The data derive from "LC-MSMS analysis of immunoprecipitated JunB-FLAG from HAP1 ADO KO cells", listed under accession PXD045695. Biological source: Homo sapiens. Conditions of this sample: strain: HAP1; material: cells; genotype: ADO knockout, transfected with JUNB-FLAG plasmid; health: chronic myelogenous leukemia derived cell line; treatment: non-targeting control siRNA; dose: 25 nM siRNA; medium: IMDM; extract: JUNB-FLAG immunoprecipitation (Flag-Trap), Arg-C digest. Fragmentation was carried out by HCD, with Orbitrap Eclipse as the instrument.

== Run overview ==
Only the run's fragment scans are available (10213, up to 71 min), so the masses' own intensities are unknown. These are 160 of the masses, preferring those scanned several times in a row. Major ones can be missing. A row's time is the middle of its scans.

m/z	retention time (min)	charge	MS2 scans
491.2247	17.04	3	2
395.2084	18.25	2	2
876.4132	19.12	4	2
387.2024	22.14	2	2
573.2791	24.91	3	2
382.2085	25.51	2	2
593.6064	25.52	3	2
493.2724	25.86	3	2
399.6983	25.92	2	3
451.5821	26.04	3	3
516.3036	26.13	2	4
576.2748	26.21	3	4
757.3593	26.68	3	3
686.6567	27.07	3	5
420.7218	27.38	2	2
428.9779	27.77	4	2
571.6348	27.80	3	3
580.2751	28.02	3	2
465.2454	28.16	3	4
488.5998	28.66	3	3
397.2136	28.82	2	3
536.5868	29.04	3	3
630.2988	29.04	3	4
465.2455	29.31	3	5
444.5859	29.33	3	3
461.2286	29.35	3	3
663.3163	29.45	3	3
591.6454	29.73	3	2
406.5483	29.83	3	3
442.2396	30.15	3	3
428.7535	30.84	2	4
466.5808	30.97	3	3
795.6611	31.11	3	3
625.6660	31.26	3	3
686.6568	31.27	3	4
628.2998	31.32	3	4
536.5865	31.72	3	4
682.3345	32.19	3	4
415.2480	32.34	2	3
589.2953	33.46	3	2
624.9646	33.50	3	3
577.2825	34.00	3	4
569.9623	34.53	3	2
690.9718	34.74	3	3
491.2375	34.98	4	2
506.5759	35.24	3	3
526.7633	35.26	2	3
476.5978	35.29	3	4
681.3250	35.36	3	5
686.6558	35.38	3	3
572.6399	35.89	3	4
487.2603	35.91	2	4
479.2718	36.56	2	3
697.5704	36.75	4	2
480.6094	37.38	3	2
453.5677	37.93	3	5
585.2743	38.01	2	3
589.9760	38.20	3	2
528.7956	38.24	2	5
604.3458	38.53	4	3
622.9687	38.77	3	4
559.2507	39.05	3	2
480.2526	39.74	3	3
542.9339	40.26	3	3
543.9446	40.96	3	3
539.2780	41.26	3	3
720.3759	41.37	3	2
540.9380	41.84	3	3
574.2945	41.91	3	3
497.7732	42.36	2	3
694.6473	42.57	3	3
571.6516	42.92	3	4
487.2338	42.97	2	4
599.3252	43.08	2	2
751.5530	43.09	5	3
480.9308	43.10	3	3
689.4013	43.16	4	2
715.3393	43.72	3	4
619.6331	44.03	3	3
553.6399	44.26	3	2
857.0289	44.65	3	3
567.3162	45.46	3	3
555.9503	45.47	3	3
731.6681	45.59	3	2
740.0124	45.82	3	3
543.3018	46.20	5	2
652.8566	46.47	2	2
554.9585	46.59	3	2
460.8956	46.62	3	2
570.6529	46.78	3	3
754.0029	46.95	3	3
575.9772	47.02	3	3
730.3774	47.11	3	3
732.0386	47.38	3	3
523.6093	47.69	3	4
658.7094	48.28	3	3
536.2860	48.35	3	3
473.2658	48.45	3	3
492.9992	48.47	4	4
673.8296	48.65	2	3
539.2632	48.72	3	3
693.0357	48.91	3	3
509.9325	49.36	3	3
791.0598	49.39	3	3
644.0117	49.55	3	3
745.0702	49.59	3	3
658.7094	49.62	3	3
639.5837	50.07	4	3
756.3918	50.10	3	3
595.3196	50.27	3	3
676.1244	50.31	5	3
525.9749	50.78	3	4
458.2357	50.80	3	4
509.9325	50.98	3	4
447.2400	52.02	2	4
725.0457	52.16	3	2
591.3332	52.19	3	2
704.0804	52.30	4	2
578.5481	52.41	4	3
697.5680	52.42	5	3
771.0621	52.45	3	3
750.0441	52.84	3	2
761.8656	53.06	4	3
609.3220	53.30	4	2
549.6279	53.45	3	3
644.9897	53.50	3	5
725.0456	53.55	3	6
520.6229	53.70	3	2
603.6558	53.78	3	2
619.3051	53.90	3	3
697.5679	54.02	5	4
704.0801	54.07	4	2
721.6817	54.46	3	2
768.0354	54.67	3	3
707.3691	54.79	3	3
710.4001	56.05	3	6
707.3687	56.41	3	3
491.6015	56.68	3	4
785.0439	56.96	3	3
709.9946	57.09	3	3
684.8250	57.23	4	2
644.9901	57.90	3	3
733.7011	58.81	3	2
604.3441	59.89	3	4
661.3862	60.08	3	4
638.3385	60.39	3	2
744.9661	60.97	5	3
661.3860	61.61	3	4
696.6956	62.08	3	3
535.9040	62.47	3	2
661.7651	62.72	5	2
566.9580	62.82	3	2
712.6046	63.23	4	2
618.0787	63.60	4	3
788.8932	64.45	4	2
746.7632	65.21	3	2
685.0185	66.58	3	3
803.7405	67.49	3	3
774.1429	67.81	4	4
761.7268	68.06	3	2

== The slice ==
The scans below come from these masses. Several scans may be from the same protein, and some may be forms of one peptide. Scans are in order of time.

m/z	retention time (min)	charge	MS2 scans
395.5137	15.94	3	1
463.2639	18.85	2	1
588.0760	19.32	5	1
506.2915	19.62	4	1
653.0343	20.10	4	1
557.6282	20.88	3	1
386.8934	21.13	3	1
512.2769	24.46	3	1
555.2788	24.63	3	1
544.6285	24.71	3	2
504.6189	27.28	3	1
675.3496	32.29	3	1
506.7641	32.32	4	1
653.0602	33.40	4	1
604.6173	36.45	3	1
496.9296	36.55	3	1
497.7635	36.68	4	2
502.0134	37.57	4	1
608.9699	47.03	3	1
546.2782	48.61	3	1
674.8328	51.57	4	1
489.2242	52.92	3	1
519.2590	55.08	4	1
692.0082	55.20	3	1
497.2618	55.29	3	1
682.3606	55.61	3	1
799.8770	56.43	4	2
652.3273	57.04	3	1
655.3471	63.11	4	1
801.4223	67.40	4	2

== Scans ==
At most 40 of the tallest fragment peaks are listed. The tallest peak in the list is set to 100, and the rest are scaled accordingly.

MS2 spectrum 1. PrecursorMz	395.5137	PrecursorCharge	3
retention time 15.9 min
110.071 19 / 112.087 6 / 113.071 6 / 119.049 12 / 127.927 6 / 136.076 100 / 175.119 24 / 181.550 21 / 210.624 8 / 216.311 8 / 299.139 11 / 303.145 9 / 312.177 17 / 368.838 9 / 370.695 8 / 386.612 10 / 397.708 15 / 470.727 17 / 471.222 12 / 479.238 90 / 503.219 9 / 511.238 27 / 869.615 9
Fragment annotation:
  175.119 y1
  312.177 y2
  511.238 y7^2+
  479.238 y7-CH4SO^2+
  299.139 a2
  110.071 imm. H
  112.087 imm. R-NH3
  136.076 imm. Y
First choice: YYRENM[+15.9949]HR, 90%

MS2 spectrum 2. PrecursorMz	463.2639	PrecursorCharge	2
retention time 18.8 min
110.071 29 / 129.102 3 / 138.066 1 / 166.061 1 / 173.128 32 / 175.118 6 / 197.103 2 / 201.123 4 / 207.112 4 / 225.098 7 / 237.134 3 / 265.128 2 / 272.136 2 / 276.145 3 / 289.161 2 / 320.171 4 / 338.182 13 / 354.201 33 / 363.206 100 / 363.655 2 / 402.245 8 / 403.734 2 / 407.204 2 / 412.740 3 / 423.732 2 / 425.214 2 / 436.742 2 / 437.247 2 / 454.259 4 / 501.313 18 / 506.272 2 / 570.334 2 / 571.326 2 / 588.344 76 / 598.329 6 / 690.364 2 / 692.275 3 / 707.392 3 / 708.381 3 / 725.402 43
Fragment annotation:
  175.118 y1
  289.161 y2
  402.245 y3
  501.313 y4
  588.344 y5
  725.402 y6
  363.206 y6^2+
  412.740 y7^2+
  201.123 b2
  338.182 b3
  425.214 b4
  272.136 y2-NH3
  570.334 y5-H2O
  707.392 y6-H2O
  708.381 y6-NH3
  354.201 y6-H2O^2+
  403.734 y7-H2O^2+
  320.171 b3-H2O
  407.204 b4-H2O
  506.272 b5-H2O
  173.128 a2
  454.259 p-H2O^2+
  197.103 int HS-CO
  225.098 int HS
  237.134 int VH
  437.247 int HSVL
  110.071 imm. H
First choice: TVHSVLNR, 98%

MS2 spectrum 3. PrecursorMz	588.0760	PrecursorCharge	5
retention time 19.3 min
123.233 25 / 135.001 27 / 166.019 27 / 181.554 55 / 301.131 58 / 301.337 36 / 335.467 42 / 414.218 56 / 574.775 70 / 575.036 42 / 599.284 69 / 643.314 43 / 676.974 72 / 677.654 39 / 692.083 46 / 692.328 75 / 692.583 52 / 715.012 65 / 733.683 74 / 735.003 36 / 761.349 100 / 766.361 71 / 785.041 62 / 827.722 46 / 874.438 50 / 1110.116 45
Fragment annotation: no assignments
First choice: no confident match

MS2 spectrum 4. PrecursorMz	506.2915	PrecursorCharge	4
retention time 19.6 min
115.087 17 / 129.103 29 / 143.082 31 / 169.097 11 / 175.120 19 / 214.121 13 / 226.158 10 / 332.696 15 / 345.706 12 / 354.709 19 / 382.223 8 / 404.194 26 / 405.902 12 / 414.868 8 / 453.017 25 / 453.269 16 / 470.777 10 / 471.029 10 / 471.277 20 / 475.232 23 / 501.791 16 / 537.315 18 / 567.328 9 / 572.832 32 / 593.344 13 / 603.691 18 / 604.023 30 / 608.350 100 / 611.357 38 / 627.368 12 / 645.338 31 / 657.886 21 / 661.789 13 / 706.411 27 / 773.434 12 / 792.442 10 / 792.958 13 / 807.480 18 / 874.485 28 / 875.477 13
Fragment annotation:
  175.120 y1
  404.194 y4
  475.232 y5
  645.338 y7
  773.434 y8
  874.485 y9
  501.791 y10^2+
  537.315 y11^2+
  572.832 y12^2+
  382.223 y12^3+
  608.350 y13^2+
  405.902 y13^3+
  657.886 y14^2+
  706.411 y15^2+
  471.277 y15^3+
  603.691 y19^3+
  453.017 y19^4+
  627.368 y20^3+
  470.777 y20^4+
  143.082 b2
  214.121 b3
  611.357 b7
  354.709 b8^2+
  807.480 b9
  593.344 b7-H2O
  345.706 b8-H2O^2+
  115.087 a2
  169.097 int AP
  226.158 int PK
  453.269 y19^4+ iso1
  471.029 y20^4+ iso1
  604.023 y19^3+ iso1
First choice: AAAPKATPVAAAKTKGLAGGDR, 99%

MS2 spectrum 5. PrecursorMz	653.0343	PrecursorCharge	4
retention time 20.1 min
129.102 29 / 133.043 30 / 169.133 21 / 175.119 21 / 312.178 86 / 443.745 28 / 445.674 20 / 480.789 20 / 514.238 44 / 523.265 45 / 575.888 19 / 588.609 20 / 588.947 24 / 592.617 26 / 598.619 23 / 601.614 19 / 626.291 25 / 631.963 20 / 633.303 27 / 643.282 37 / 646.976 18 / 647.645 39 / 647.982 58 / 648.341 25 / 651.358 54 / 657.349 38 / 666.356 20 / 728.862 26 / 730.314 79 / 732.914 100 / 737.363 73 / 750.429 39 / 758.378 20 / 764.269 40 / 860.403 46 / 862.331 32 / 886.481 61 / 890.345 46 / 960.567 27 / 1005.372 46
Fragment annotation:
  175.119 y1
  312.178 y2
  514.238 y4
  643.282 y5
  730.314 y6
  890.345 y7
  445.674 y7^2+
  1005.372 y8
  764.269 y13^2+
  862.331 y15^2+
  886.481 b7
  443.745 b7^2+
  657.349 b12^2+
  737.363 b13^2+
  860.403 b15^2+
  648.341 b12-H2O^2+
  133.043 imm. C(cam)
First choice: KDKTLYHPVSGSC[+57.0215]MDC[+57.0215]SESDHR, 99%

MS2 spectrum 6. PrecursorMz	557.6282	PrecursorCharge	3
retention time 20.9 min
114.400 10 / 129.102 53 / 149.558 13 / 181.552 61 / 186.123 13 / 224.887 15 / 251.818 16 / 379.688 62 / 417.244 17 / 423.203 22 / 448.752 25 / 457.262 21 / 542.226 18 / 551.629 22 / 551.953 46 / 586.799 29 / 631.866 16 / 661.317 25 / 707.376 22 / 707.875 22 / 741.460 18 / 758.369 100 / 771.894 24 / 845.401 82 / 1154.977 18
Fragment annotation:
  417.244 y3
  661.317 y5
  758.369 y6
  379.688 y6^2+
  845.401 y7
  423.203 y7^2+
  586.799 y11^2+
  707.376 y13^2+
  771.894 y14^2+
  457.262 b9^2+
  551.629 p-H2O^3+
  551.953 p-NH3^3+
  186.123 int GK
  707.875 y13^2+ iso1
First choice: KELQAAGKSPEDLER, 99%

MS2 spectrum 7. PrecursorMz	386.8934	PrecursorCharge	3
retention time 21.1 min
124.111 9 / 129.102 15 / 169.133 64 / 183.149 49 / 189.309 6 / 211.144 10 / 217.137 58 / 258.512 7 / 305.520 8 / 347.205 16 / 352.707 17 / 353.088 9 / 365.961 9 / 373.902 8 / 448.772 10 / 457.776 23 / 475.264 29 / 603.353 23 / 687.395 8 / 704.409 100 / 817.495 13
Fragment annotation:
  347.205 y3
  475.264 y4
  603.353 y5
  704.409 y6
  352.707 y6^2+
  817.495 y7
  457.776 y8^2+
  305.520 y8^3+
  448.772 y8-H2O^2+
  217.137 a2
  183.149 int PI-CO
  211.144 int PI
First choice: IMPITKQATR, 99%

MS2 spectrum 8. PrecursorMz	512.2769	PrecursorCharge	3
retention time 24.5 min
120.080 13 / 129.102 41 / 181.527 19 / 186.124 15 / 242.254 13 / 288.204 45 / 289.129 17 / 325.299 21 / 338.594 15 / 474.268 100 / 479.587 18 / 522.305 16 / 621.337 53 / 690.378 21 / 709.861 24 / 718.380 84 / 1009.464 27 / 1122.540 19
Fragment annotation:
  288.204 y2
  474.268 y4
  621.337 y5
  1009.464 y9
  1122.540 y10
  718.380 y13^2+
  709.861 y13-NH3^2+
  129.102 a2
  186.124 int GK
  120.080 imm. F
First choice: VGKKIGC[+57.0215]GNFGELR, 90%

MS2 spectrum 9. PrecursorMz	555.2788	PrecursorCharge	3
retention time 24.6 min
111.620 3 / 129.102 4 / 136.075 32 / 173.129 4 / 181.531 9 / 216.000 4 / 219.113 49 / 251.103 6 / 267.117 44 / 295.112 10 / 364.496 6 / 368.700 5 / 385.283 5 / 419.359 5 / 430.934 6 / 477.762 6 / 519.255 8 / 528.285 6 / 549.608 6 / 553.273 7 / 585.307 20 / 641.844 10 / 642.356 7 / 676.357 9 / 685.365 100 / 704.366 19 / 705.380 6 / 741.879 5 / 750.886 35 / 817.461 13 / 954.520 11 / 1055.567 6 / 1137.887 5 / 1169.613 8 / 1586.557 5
Fragment annotation:
  519.255 y4
  704.366 y6
  817.461 y7
  954.520 y8
  477.762 y8^2+
  1055.567 y9
  528.285 y9^2+
  1169.613 y10
  585.307 y10^2+
  641.844 y11^2+
  685.365 y12^2+
  750.886 y13^2+
  295.112 b2
  676.357 y12-H2O^2+
  741.879 y13-H2O^2+
  267.117 a2
  549.608 p-NH3^3+
  136.075 imm. Y
First choice: YMSINTHLGKEQSR, 99%

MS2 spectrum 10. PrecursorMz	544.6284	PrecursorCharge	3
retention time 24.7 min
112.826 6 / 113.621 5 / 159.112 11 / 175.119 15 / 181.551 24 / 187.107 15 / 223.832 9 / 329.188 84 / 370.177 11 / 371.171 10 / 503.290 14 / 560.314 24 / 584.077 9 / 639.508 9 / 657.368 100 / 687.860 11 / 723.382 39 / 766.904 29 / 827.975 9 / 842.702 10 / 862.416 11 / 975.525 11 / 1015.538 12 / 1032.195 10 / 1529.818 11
Fragment annotation:
  175.119 y1
  503.290 y4
  560.314 y5
  657.368 y6
  329.188 y6^2+
  1015.538 y10
  687.860 y14^2+
  723.382 y15^2+
  766.904 y16^2+
  187.107 b2
  862.416 b10
  975.525 b11
  159.112 a2
First choice: VSAGSSKASSLPGSLQR, 99%

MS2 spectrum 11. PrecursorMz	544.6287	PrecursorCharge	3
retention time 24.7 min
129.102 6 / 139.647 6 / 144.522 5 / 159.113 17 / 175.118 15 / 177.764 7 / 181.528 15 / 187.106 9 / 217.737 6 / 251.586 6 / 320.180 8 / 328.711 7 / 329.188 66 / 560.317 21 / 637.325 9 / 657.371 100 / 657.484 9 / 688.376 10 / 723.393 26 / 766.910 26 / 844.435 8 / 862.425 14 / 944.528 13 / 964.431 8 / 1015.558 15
The same precursor as scan 10 and at about the same time. The peaks in common include that scan's b10, y1, y5, y6, y6^2+, y10, y15^2+ and y16^2+.
Fragment annotation:
  175.118 y1
  560.317 y5
  657.371 y6
  329.188 y6^2+
  944.528 y9
  1015.558 y10
  723.393 y15^2+
  766.910 y16^2+
  187.106 b2
  688.376 b8
  862.425 b10
  320.180 y6-H2O^2+
  159.113 a2
First choice: VSAGSSKASSLPGSLQR, 99%

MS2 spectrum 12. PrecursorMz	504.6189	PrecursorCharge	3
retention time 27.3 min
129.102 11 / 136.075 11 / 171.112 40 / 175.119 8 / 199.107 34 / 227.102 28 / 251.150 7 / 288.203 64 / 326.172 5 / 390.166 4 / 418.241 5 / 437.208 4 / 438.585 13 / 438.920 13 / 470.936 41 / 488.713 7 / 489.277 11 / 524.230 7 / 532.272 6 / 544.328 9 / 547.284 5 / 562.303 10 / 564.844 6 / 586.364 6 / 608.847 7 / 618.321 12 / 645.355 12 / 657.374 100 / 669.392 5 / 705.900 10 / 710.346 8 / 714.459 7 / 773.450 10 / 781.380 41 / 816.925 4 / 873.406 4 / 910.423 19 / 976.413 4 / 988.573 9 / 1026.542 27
Fragment annotation:
  175.119 y1
  288.203 y2
  532.272 y4
  645.355 y5
  773.450 y6
  988.573 y8
  544.328 y9^2+
  608.847 y10^2+
  657.374 y11^2+
  438.585 y11^3+
  705.900 y12^2+
  470.936 y12^3+
  199.107 b2
  171.112 a2
  227.102 int PE
  326.172 int PEV
  669.392 int PEVSKK
  438.920 y11^3+ iso1
First choice: TPPEVSKKLEDIR, 99%

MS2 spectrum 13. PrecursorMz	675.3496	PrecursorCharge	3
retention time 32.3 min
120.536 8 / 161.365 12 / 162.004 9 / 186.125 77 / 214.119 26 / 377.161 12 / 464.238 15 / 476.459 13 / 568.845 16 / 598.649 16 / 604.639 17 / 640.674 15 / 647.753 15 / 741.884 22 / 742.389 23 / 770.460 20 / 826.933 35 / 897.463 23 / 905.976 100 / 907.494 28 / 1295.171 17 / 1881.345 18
Fragment annotation:
  770.460 y8
  907.494 y9
  741.884 y14^2+
  826.933 y16^2+
  905.976 y18^2+
  214.119 b2
  897.463 y18-NH3^2+
  186.125 a2
  742.389 y14^2+ iso1
First choice: NVGTGLC[+57.0215]ADTKHGALGSPLR, 90%

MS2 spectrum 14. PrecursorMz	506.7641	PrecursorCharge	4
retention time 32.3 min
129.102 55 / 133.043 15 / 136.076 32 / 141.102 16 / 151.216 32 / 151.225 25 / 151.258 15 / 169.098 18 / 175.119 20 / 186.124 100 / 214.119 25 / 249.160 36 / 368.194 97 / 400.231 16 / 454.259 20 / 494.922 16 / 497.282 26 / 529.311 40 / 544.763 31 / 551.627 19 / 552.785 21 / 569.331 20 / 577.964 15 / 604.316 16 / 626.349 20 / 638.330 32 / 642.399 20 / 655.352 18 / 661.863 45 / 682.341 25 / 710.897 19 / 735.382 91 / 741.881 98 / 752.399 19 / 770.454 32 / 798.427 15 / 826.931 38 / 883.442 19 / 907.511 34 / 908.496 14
The same neutral mass as scan 13, in a different charge state and at about the same time. Recurring here: scan 13's b2, y8, y9, y14^2+ and y16^2+.
Fragment annotation:
  175.119 y1
  529.311 y5
  642.399 y6
  770.454 y8
  907.511 y9
  454.259 y9^2+
  626.349 y12^2+
  661.863 y13^2+
  741.881 y14^2+
  494.922 y14^3+
  798.427 y15^2+
  826.931 y16^2+
  551.627 y16^3+
  604.316 y18^3+
  214.119 b2
  186.124 a2
  133.043 imm. C(cam)
First choice: NVGTGLC[+57.0215]ADTKHGALGSPLR, 99%

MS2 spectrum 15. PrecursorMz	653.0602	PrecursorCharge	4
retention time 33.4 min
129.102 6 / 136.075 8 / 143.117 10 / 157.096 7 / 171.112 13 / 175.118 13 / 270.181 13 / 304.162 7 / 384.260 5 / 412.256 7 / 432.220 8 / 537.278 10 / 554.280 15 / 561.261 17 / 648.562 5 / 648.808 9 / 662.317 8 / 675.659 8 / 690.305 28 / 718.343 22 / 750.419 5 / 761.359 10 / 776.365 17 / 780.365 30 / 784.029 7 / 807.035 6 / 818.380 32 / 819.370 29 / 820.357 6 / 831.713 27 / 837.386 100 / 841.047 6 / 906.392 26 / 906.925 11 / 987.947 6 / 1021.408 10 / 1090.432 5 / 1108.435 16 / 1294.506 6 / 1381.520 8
Fragment annotation:
  175.118 y1
  537.278 y4
  554.280 y9^2+
  662.317 y11^2+
  776.365 y13^2+
  675.659 y17^3+
  718.343 y18^3+
  761.359 y19^3+
  780.365 y20^3+
  818.380 y21^3+
  837.386 y22^3+
  157.096 b2
  129.102 a2
  648.562 p-H2O^4+
  648.808 p-NH3^4+
  136.075 imm. Y
First choice: VGNGEQGRPYPMTDAERVDQAYR, 99%
Further peaks fit a co-eluting peptide: GLVAAYSGESDSEEEQER, 3+, precursor 652.62. Ions: b2 171.112, b3 270.181, y2 304.162, b5 412.256, y3 432.220, y4 561.261, y5 690.305, y8 1021.408, y9 1108.435, y11 1294.506

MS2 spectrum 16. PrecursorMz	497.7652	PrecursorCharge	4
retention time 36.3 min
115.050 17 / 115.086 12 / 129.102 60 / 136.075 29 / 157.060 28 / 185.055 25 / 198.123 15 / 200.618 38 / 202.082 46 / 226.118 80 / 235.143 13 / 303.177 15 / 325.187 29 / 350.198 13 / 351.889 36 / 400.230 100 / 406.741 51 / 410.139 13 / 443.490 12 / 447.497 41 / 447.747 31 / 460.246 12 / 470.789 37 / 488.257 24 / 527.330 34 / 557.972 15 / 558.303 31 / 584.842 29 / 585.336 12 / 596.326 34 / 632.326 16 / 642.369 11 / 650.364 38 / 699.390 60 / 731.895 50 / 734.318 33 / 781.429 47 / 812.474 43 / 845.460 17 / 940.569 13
Fragment annotation:
  303.177 y3
  400.230 y4
  200.618 y4^2+
  642.369 y6
  699.390 y7
  350.198 y7^2+
  812.474 y8
  406.741 y8^2+
  940.569 y9
  470.789 y9^2+
  527.330 y10^2+
  351.889 y10^3+
  584.842 y11^2+
  650.364 y12^2+
  731.895 y13^2+
  781.429 y14^2+
  845.460 y15^2+
  596.326 y16^3+
  447.497 y16^4+
  202.082 b2
  185.055 b2-NH3
  198.123 int PQ-CO
  226.118 int PQ
  325.187 int PQV
  410.139 int YMD
  488.257 int MDIK
  734.318 int PQVYMD
  136.075 imm. Y
  447.747 y16^4+ iso1
First choice: SNPQVYMDIKIGNKPAGR, 99%

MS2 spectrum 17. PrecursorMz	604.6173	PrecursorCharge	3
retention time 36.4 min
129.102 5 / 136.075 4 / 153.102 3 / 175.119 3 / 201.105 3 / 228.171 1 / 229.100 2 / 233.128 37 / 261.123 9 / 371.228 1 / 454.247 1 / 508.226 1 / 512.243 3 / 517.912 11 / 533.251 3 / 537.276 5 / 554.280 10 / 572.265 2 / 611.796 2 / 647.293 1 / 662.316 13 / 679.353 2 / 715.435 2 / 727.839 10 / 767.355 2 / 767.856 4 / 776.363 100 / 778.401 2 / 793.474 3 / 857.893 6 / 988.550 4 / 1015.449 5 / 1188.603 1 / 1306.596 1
Against scan 15, this peptide measures about 797.38 Da lighter. The peaks in common include scan 15's y1, y4, y9^2+, y11^2+ and y13^2+.
Fragment annotation:
  175.119 y1
  537.276 y4
  554.280 y9^2+
  611.796 y10^2+
  662.316 y11^2+
  727.839 y12^2+
  776.363 y13^2+
  517.912 y13^3+
  857.893 y14^2+
  261.123 b2
  1306.596 y11-NH3
  767.355 y13-H2O^2+
  767.856 y13-NH3^2+
  572.265 b10-NH3^2+
  233.128 a2
  201.105 int PM-CO
  229.100 int PM
  136.075 imm. Y
First choice: PYPMTDAERVDQAYR, 99%

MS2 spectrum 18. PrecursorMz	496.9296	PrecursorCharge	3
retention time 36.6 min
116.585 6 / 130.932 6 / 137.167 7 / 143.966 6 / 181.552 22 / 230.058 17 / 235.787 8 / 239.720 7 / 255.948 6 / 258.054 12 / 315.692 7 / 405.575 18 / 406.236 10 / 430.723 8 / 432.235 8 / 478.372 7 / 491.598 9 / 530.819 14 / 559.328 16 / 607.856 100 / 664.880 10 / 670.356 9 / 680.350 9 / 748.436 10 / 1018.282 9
Fragment annotation:
  530.819 y9^2+
  559.328 y10^2+
  607.856 y11^2+
  664.880 y12^2+
  258.054 b2-NH3
First choice: C[+57.0215]NPGYGLLVRPSR, 90%

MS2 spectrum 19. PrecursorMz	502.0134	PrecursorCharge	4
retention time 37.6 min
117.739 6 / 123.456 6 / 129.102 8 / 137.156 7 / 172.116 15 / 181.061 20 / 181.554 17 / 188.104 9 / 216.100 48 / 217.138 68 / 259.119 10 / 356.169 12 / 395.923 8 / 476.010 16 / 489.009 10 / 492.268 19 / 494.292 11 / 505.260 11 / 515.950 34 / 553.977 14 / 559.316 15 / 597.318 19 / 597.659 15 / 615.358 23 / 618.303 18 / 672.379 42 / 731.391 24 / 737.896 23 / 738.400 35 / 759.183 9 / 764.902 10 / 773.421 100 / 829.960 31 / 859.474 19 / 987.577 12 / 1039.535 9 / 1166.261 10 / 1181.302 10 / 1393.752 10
Fragment annotation:
  618.303 y5
  731.391 y6
  859.474 y7
  987.577 y8
  494.292 y8^2+
  615.358 y10^2+
  672.379 y11^2+
  737.896 y12^2+
  492.268 y12^3+
  773.421 y13^2+
  515.950 y13^3+
  829.960 y14^2+
  597.318 y15^3+
  216.100 b2
  764.902 y13-NH3^2+
  188.104 a2
  738.400 y12^2+ iso1
First choice: SQMLAMNIEKKLNQNSR, 99%

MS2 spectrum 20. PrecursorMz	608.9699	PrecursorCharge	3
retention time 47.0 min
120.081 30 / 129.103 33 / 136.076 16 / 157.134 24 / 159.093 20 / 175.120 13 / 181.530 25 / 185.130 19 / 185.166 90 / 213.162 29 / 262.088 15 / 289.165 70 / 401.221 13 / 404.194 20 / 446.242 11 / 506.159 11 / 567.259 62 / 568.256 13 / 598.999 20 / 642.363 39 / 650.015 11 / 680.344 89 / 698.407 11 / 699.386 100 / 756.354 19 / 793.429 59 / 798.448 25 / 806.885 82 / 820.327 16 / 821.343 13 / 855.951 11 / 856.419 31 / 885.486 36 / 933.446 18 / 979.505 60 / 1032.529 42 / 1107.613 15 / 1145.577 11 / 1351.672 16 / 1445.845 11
Fragment annotation:
  175.120 y1
  289.165 y2
  404.194 y3
  567.259 y4
  680.344 y5
  793.429 y6
  979.505 y7
  1107.613 y8
  1351.672 y10
  756.354 y11^2+
  806.885 y12^2+
  856.419 y13^2+
  213.162 b2
  1145.577 b9
  185.166 a2
  262.088 int TC[+57.0215]
  506.159 int TC[+57.0215]DE
  136.076 imm. Y
  159.093 imm. W
First choice: IVTC[+57.0215]DEKWILYDNR, 99%

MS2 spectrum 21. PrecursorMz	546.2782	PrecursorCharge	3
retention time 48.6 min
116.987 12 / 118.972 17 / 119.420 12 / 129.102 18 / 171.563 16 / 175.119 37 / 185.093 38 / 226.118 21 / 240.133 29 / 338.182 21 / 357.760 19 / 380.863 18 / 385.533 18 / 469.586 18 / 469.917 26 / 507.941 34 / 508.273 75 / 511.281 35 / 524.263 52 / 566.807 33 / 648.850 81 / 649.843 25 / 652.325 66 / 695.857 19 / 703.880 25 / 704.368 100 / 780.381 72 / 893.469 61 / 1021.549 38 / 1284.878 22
Fragment annotation:
  175.119 y1
  338.182 y2
  524.263 y3
  652.325 y4
  780.381 y5
  893.469 y6
  1021.549 y7
  511.281 y7^2+
  648.850 y9^2+
  507.941 y11^3+
  566.807 y8-NH3^2+
  704.368 y10-NH3^2+
  185.093 a2
  226.118 int PQ
First choice: DPQFQKLQQWYR, 99%

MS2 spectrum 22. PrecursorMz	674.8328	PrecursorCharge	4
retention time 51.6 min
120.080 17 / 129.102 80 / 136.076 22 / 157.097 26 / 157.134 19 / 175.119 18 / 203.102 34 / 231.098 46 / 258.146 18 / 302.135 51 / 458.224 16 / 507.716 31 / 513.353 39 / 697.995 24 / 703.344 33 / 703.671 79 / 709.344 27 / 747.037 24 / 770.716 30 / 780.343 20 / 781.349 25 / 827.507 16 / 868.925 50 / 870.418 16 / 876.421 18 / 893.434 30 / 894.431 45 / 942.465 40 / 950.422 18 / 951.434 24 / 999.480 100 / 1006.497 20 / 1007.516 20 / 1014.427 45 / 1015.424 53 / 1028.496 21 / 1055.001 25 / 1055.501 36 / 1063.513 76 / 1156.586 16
Fragment annotation:
  175.119 y1
  513.353 y4
  868.925 y14^2+
  942.465 y15^2+
  999.480 y16^2+
  1063.513 y17^2+
  709.344 y17^3+
  747.037 y18^3+
  770.716 y19^3+
  157.097 b2
  258.146 b3
  458.224 b5
  1055.001 y17-NH3^2+
  129.102 a2
  203.102 int TE-CO
  231.098 int TE
  302.135 int TEA
  120.080 imm. F
  1055.501 y17-NH3^2+ iso1
First choice: GVTEAIQNFSFRSQEDMNEPLKR, 90%

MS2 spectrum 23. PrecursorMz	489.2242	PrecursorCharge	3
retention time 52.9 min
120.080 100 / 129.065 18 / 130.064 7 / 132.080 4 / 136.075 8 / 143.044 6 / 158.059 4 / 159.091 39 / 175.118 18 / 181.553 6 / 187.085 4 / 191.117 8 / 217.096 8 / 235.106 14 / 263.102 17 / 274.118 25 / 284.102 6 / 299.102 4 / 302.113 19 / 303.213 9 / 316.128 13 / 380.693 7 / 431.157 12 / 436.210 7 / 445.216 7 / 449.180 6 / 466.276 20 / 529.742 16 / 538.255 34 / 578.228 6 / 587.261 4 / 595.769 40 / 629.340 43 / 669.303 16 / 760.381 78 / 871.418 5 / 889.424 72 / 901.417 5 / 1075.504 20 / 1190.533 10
Fragment annotation:
  175.118 y1
  303.213 y2
  466.276 y3
  629.340 y4
  760.381 y5
  380.693 y5^2+
  889.424 y6
  445.216 y6^2+
  1075.504 y7
  538.255 y7^2+
  1190.533 y8
  595.769 y8^2+
  669.303 y9^2+
  129.065 b2
  871.418 y6-H2O
  436.210 y6-H2O^2+
  529.742 y7-NH3^2+
  587.261 y8-NH3^2+
  235.106 int FD-CO
  263.102 int FD
  274.118 int DW-CO
  302.113 int DW
  316.128 int WE
  431.157 int DWE
  449.180 int FDW
  578.228 int FDWE
  120.080 imm. F
  136.075 imm. Y
  159.091 imm. W
First choice: GAFDWEMYYKR, 99%

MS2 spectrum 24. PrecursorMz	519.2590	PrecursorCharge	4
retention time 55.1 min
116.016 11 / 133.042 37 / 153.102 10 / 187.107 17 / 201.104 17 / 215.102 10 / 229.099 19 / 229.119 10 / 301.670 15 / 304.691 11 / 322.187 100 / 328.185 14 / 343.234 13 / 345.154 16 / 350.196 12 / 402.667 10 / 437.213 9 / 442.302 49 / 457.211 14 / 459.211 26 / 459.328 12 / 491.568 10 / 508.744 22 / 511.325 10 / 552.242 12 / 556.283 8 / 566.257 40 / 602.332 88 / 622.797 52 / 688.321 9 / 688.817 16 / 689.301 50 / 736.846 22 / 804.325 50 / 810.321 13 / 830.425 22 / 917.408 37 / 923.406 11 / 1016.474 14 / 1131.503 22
Fragment annotation:
  322.187 y2
  437.213 y3
  552.242 y4
  689.301 y5
  345.154 y5^2+
  804.325 y6
  402.667 y6^2+
  917.408 y7
  459.211 y7^2+
  1016.474 y8
  508.744 y8^2+
  1131.503 y9
  566.257 y9^2+
  622.797 y10^2+
  688.321 y11^2+
  736.846 y12^2+
  491.568 y12^3+
  343.234 b3
  442.302 b4
  602.332 b5
  301.670 b5^2+
  350.196 b6^2+
  830.425 b7
  187.107 int DV-CO
  201.104 int PM-CO
  215.102 int DV
  229.099 int PM
  229.119 int ID
  328.185 int IDV
  457.211 int PMID
  556.283 int PMIDV
  133.042 imm. C(cam)
First choice: KTIVC[+57.0215]PMIDVIDHDDFR, 99%

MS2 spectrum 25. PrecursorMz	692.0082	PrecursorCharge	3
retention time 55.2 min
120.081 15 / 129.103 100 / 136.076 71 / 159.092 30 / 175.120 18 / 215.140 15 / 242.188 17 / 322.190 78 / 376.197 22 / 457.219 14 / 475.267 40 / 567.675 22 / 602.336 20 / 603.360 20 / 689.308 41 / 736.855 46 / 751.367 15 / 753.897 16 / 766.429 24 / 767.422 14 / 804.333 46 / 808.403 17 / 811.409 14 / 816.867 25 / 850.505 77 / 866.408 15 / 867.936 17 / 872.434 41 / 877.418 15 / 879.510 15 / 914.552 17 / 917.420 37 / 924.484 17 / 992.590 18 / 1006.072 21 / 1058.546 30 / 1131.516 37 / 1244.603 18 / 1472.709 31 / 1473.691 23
The same neutral mass as scan 24, in a different charge state and at about the same time. The peaks in common include that scan's b5, y2, y5, y6, y7, y9 and y12^2+.
Fragment annotation:
  175.120 y1
  322.190 y2
  689.308 y5
  804.333 y6
  917.420 y7
  1131.516 y9
  1244.603 y10
  1472.709 y12
  736.855 y12^2+
  816.867 y13^2+
  866.408 y14^2+
  602.336 b5
  1058.546 b9
  457.219 int PMID
  120.081 imm. F
First choice: KTIVC[+57.0215]PMIDVIDHDDFR, 99%

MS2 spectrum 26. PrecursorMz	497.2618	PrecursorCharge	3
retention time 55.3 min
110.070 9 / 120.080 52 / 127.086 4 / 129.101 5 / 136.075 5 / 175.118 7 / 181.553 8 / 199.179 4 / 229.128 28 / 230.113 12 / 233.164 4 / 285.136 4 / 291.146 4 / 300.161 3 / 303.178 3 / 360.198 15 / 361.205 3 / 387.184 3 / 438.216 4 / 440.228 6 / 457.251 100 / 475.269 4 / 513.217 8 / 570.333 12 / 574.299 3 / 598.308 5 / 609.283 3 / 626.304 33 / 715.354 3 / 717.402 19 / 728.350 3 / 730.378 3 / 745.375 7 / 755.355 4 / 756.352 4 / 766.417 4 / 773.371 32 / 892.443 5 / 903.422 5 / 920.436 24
Fragment annotation:
  175.118 y1
  303.178 y3
  360.198 y4
  457.251 y5
  229.128 y5^2+
  570.333 y6
  717.402 y7
  285.136 b2
  513.217 b5
  626.304 b6
  773.371 b7
  387.184 b7^2+
  920.436 b8
  440.228 y5-NH3
  609.283 b6-NH3
  755.355 b7-H2O
  756.352 b7-NH3
  903.422 b8-NH3
  598.308 a6
  745.375 a7
  892.443 a8
  110.070 imm. H
  120.080 imm. F
First choice: FHGGNLFFLPGGAR, 99%

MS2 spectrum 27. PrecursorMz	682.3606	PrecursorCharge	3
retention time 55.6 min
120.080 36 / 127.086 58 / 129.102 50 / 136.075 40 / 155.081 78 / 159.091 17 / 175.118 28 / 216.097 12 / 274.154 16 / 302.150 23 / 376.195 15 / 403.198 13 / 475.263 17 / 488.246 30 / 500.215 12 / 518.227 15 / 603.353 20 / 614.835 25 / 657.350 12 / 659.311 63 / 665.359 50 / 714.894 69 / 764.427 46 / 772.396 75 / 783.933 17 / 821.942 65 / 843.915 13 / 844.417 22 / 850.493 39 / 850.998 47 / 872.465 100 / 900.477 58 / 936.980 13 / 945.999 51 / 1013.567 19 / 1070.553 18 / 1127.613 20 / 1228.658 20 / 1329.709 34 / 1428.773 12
Fragment annotation:
  175.118 y1
  488.246 y4
  659.311 y6
  772.396 y7
  1013.567 y9
  1127.613 y10
  1228.658 y11
  614.835 y11^2+
  1329.709 y12
  665.359 y12^2+
  1428.773 y13
  714.894 y13^2+
  764.427 y14^2+
  821.942 y15^2+
  872.465 y16^2+
  945.999 y17^2+
  155.081 b2
  302.150 b3
  403.198 b4
  518.227 b5
  500.215 b5-H2O
  127.086 a2
  274.154 a3
  216.097 int TN
  120.080 imm. F
First choice: GPFTDVVTTNLKLGNPTDR, 99%

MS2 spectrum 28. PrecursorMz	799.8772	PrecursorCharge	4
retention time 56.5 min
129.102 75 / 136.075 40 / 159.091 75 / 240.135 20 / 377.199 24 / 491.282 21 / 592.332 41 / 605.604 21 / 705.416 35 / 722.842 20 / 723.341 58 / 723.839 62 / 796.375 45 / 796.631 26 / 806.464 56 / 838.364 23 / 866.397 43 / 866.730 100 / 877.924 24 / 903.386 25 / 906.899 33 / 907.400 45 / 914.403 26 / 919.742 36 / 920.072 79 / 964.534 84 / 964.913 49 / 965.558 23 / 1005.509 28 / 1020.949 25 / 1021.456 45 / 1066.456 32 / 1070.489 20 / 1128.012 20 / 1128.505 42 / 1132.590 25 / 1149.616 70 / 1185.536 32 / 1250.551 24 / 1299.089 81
Fragment annotation: no assignments
First choice: no confident match

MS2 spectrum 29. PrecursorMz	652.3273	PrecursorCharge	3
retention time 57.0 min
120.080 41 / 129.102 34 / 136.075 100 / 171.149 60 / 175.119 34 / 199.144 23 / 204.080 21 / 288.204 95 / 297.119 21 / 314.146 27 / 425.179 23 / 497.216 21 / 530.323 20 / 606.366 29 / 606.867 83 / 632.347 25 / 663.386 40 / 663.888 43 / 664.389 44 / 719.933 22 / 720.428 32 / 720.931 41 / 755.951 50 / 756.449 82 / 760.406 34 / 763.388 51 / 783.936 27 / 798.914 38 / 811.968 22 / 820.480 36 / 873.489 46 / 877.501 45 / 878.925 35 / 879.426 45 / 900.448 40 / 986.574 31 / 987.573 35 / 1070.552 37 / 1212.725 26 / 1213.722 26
Fragment annotation:
  175.119 y1
  288.204 y2
  663.386 y5
  763.388 y13^2+
  798.914 y14^2+
  878.925 y15^2+
  199.144 b2
  171.149 a2
  120.080 imm. F
  136.075 imm. Y
  879.426 y15^2+ iso1
First choice: VVC[+57.0215]AGYDNGDIKLFDLR, 90%

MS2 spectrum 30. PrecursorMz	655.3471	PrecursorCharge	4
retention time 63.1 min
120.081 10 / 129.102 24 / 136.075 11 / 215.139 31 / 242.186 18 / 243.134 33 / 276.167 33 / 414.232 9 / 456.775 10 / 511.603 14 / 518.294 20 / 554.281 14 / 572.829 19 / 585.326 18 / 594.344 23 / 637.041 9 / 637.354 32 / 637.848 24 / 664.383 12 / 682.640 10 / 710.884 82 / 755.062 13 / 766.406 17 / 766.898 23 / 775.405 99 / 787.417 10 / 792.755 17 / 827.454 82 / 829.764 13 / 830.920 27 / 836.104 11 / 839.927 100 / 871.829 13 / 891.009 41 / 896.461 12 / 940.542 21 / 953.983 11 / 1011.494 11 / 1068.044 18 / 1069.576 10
Fragment annotation:
  276.167 y2
  518.294 y4
  572.829 y9^2+
  637.354 y10^2+
  710.884 y11^2+
  775.405 y12^2+
  839.927 y13^2+
  896.461 y14^2+
  953.983 y15^2+
  1011.494 y16^2+
  1068.044 y17^2+
  755.062 y18^3+
  792.755 y19^3+
  243.134 b2
  827.454 b7
  414.232 b7^2+
  940.542 b8
  1069.576 b9
  766.406 y12-H2O^2+
  766.898 y12-NH3^2+
  830.920 y13-H2O^2+
  215.139 a2
  242.186 int LK
  120.081 imm. F
First choice: LELKLDDIEEFENIRKDLETR, 99%

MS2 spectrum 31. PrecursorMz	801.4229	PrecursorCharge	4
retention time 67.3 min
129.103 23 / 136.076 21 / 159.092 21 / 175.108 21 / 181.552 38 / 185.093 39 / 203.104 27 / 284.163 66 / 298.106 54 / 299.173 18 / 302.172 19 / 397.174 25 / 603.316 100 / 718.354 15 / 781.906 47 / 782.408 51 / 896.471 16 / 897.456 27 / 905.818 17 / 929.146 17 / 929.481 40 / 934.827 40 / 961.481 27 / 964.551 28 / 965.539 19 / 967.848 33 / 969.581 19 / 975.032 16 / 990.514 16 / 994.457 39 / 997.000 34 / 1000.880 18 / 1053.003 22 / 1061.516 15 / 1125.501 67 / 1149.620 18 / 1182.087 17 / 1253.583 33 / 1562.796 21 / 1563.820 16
Fragment annotation:
  603.316 y5
  994.457 y8
  1125.501 y9
  1253.583 y10
  1562.796 y13
  781.906 y13^2+
  961.481 y16^2+
  997.000 y17^2+
  934.827 y24^3+
  967.848 y25^3+
  1000.880 y26^3+
  203.104 b2
  302.172 b3
  969.581 b9
  185.093 b2-H2O
  284.163 b3-H2O
  175.108 a2
  299.173 int VAQ
  782.408 y13^2+ iso1
First choice: TTVVAQLKQLQAETEPIVKMFEDPETTR, 90%

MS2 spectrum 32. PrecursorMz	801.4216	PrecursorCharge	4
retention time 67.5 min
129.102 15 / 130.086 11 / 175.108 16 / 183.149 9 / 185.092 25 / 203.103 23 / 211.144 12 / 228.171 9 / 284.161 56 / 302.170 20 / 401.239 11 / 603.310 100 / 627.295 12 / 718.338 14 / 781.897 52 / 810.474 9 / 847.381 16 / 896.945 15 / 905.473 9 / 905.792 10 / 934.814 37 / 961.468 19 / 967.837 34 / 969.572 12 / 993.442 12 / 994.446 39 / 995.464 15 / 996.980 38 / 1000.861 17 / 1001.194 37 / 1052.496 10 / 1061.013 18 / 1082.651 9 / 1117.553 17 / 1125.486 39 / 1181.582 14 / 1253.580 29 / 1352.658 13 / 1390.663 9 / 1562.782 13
Same precursor as scan 31 and at about the same time. The peaks in common include that scan's y10, y13, y13^2+, y16^2+, y17^2+, y24^3+, y25^3+ and y26^3+.
Fragment annotation:
  603.310 y5
  718.338 y6
  847.381 y7
  994.446 y8
  1125.486 y9
  1253.580 y10
  627.295 y10^2+
  1352.658 y11
  1562.782 y13
  781.897 y13^2+
  896.945 y15^2+
  961.468 y16^2+
  996.980 y17^2+
  1061.013 y18^2+
  1117.553 y19^2+
  1181.582 y20^2+
  934.814 y24^3+
  967.837 y25^3+
  1000.861 y26^3+
  203.103 b2
  302.170 b3
  401.239 b4
  969.572 b9
  1082.651 b10
  1052.496 y18-NH3^2+
  185.092 b2-H2O
  284.161 b3-H2O
  175.108 a2
  183.149 int PI-CO
  211.144 int PI
  228.171 int VK
  1001.194 y26^3+ iso1
First choice: TTVVAQLKQLQAETEPIVKMFEDPETTR, 99%

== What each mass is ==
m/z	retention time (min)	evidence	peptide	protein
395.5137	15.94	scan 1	YYRENM[+15.9949]HR	PRNP
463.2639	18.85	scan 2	TVHSVLNR	GALNT10 (or a close relative)
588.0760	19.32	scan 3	not assigned	-
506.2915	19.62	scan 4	AAAPKATPVAAAKTKGLAGGDR	MAP1S
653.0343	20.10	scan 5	KDKTLYHPVSGSC[+57.0215]MDC[+57.0215]SESDHR	GALNT10
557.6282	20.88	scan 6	KELQAAGKSPEDLER	GPI
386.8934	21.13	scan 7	IMPITKQATR	ZNF318
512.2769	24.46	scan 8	VGKKIGC[+57.0215]GNFGELR	CSNK1G1 (or a close relative)
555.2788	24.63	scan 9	YMSINTHLGKEQSR	CSNK1G1 (or a close relative)
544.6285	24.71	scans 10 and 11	VSAGSSKASSLPGSLQR	CLASP2
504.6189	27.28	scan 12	TPPEVSKKLEDIR	SF3B3
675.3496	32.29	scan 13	NVGTGLC[+57.0215]ADTKHGALGSPLR	GALNT10
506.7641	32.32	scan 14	NVGTGLC[+57.0215]ADTKHGALGSPLR	GALNT10
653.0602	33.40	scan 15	VGNGEQGRPYPMTDAERVDQAYR	GALNT10
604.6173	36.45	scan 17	PYPMTDAERVDQAYR	GALNT10
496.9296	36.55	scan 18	C[+57.0215]NPGYGLLVRPSR	KIF13B
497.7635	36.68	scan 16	SNPQVYMDIKIGNKPAGR	PPIE
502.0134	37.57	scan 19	SQMLAMNIEKKLNQNSR	EIF3E
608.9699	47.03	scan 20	IVTC[+57.0215]DEKWILYDNR	SETMAR
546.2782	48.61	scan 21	DPQFQKLQQWYR	GPI
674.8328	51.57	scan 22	GVTEAIQNFSFRSQEDMNEPLKR	CLASP2
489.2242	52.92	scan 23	GAFDWEMYYKR	GALNT10 (or a close relative)
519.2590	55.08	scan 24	KTIVC[+57.0215]PMIDVIDHDDFR	GALNT10
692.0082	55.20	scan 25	KTIVC[+57.0215]PMIDVIDHDDFR	GALNT10
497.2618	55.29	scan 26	FHGGNLFFLPGGAR	GFER
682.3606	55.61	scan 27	GPFTDVVTTNLKLGNPTDR	VAPB
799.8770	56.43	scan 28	not assigned	-
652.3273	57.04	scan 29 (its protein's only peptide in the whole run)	VVC[+57.0215]AGYDNGDIKLFDLR	DNAAF10 (rests on one peptide)
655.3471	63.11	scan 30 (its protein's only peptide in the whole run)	LELKLDDIEEFENIRKDLETR	CDC26 (rests on one peptide)
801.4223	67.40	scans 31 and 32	TTVVAQLKQLQAETEPIVKMFEDPETTR	EIF3E

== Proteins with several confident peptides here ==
- Scans 2, 5, 13, 14, 15, 17, 23, 24 and 25: 7 peptides of Polypeptide N-acetylgalactosaminyltransferase 10 (GALNT10, Q86SR1). These scans cover residues 87-109, 164-171, 259-275, 286-296, 465-484 and 551-572 of its 603 residues. 2 of the peptides could also come from a close relative.
- Scans 6 and 21: 2 peptides of Glucose-6-phosphate isomerase (GPI, P06744). These scans cover residues 7-18 and 447-461 of its 558 residues.
- Scans 8 and 9: 2 peptides of Casein kinase I isoform gamma-1 (CSNK1G1, Q9HCP0). These scans cover residues 46-59 and 217-230 of its 422 residues. Each could also come from a close relative.
- Scans 10, 11 and 22: 2 peptides of CLIP-associating protein 2 (CLASP2, O75122). These scans cover residues 351-367 and 943-965 of its 1294 residues.
- Scans 19, 31 and 32: 2 peptides of Eukaryotic translation initiation factor 3 subunit E (EIF3E, P60228). These scans cover residues 75-102 and 415-431 of its 445 residues.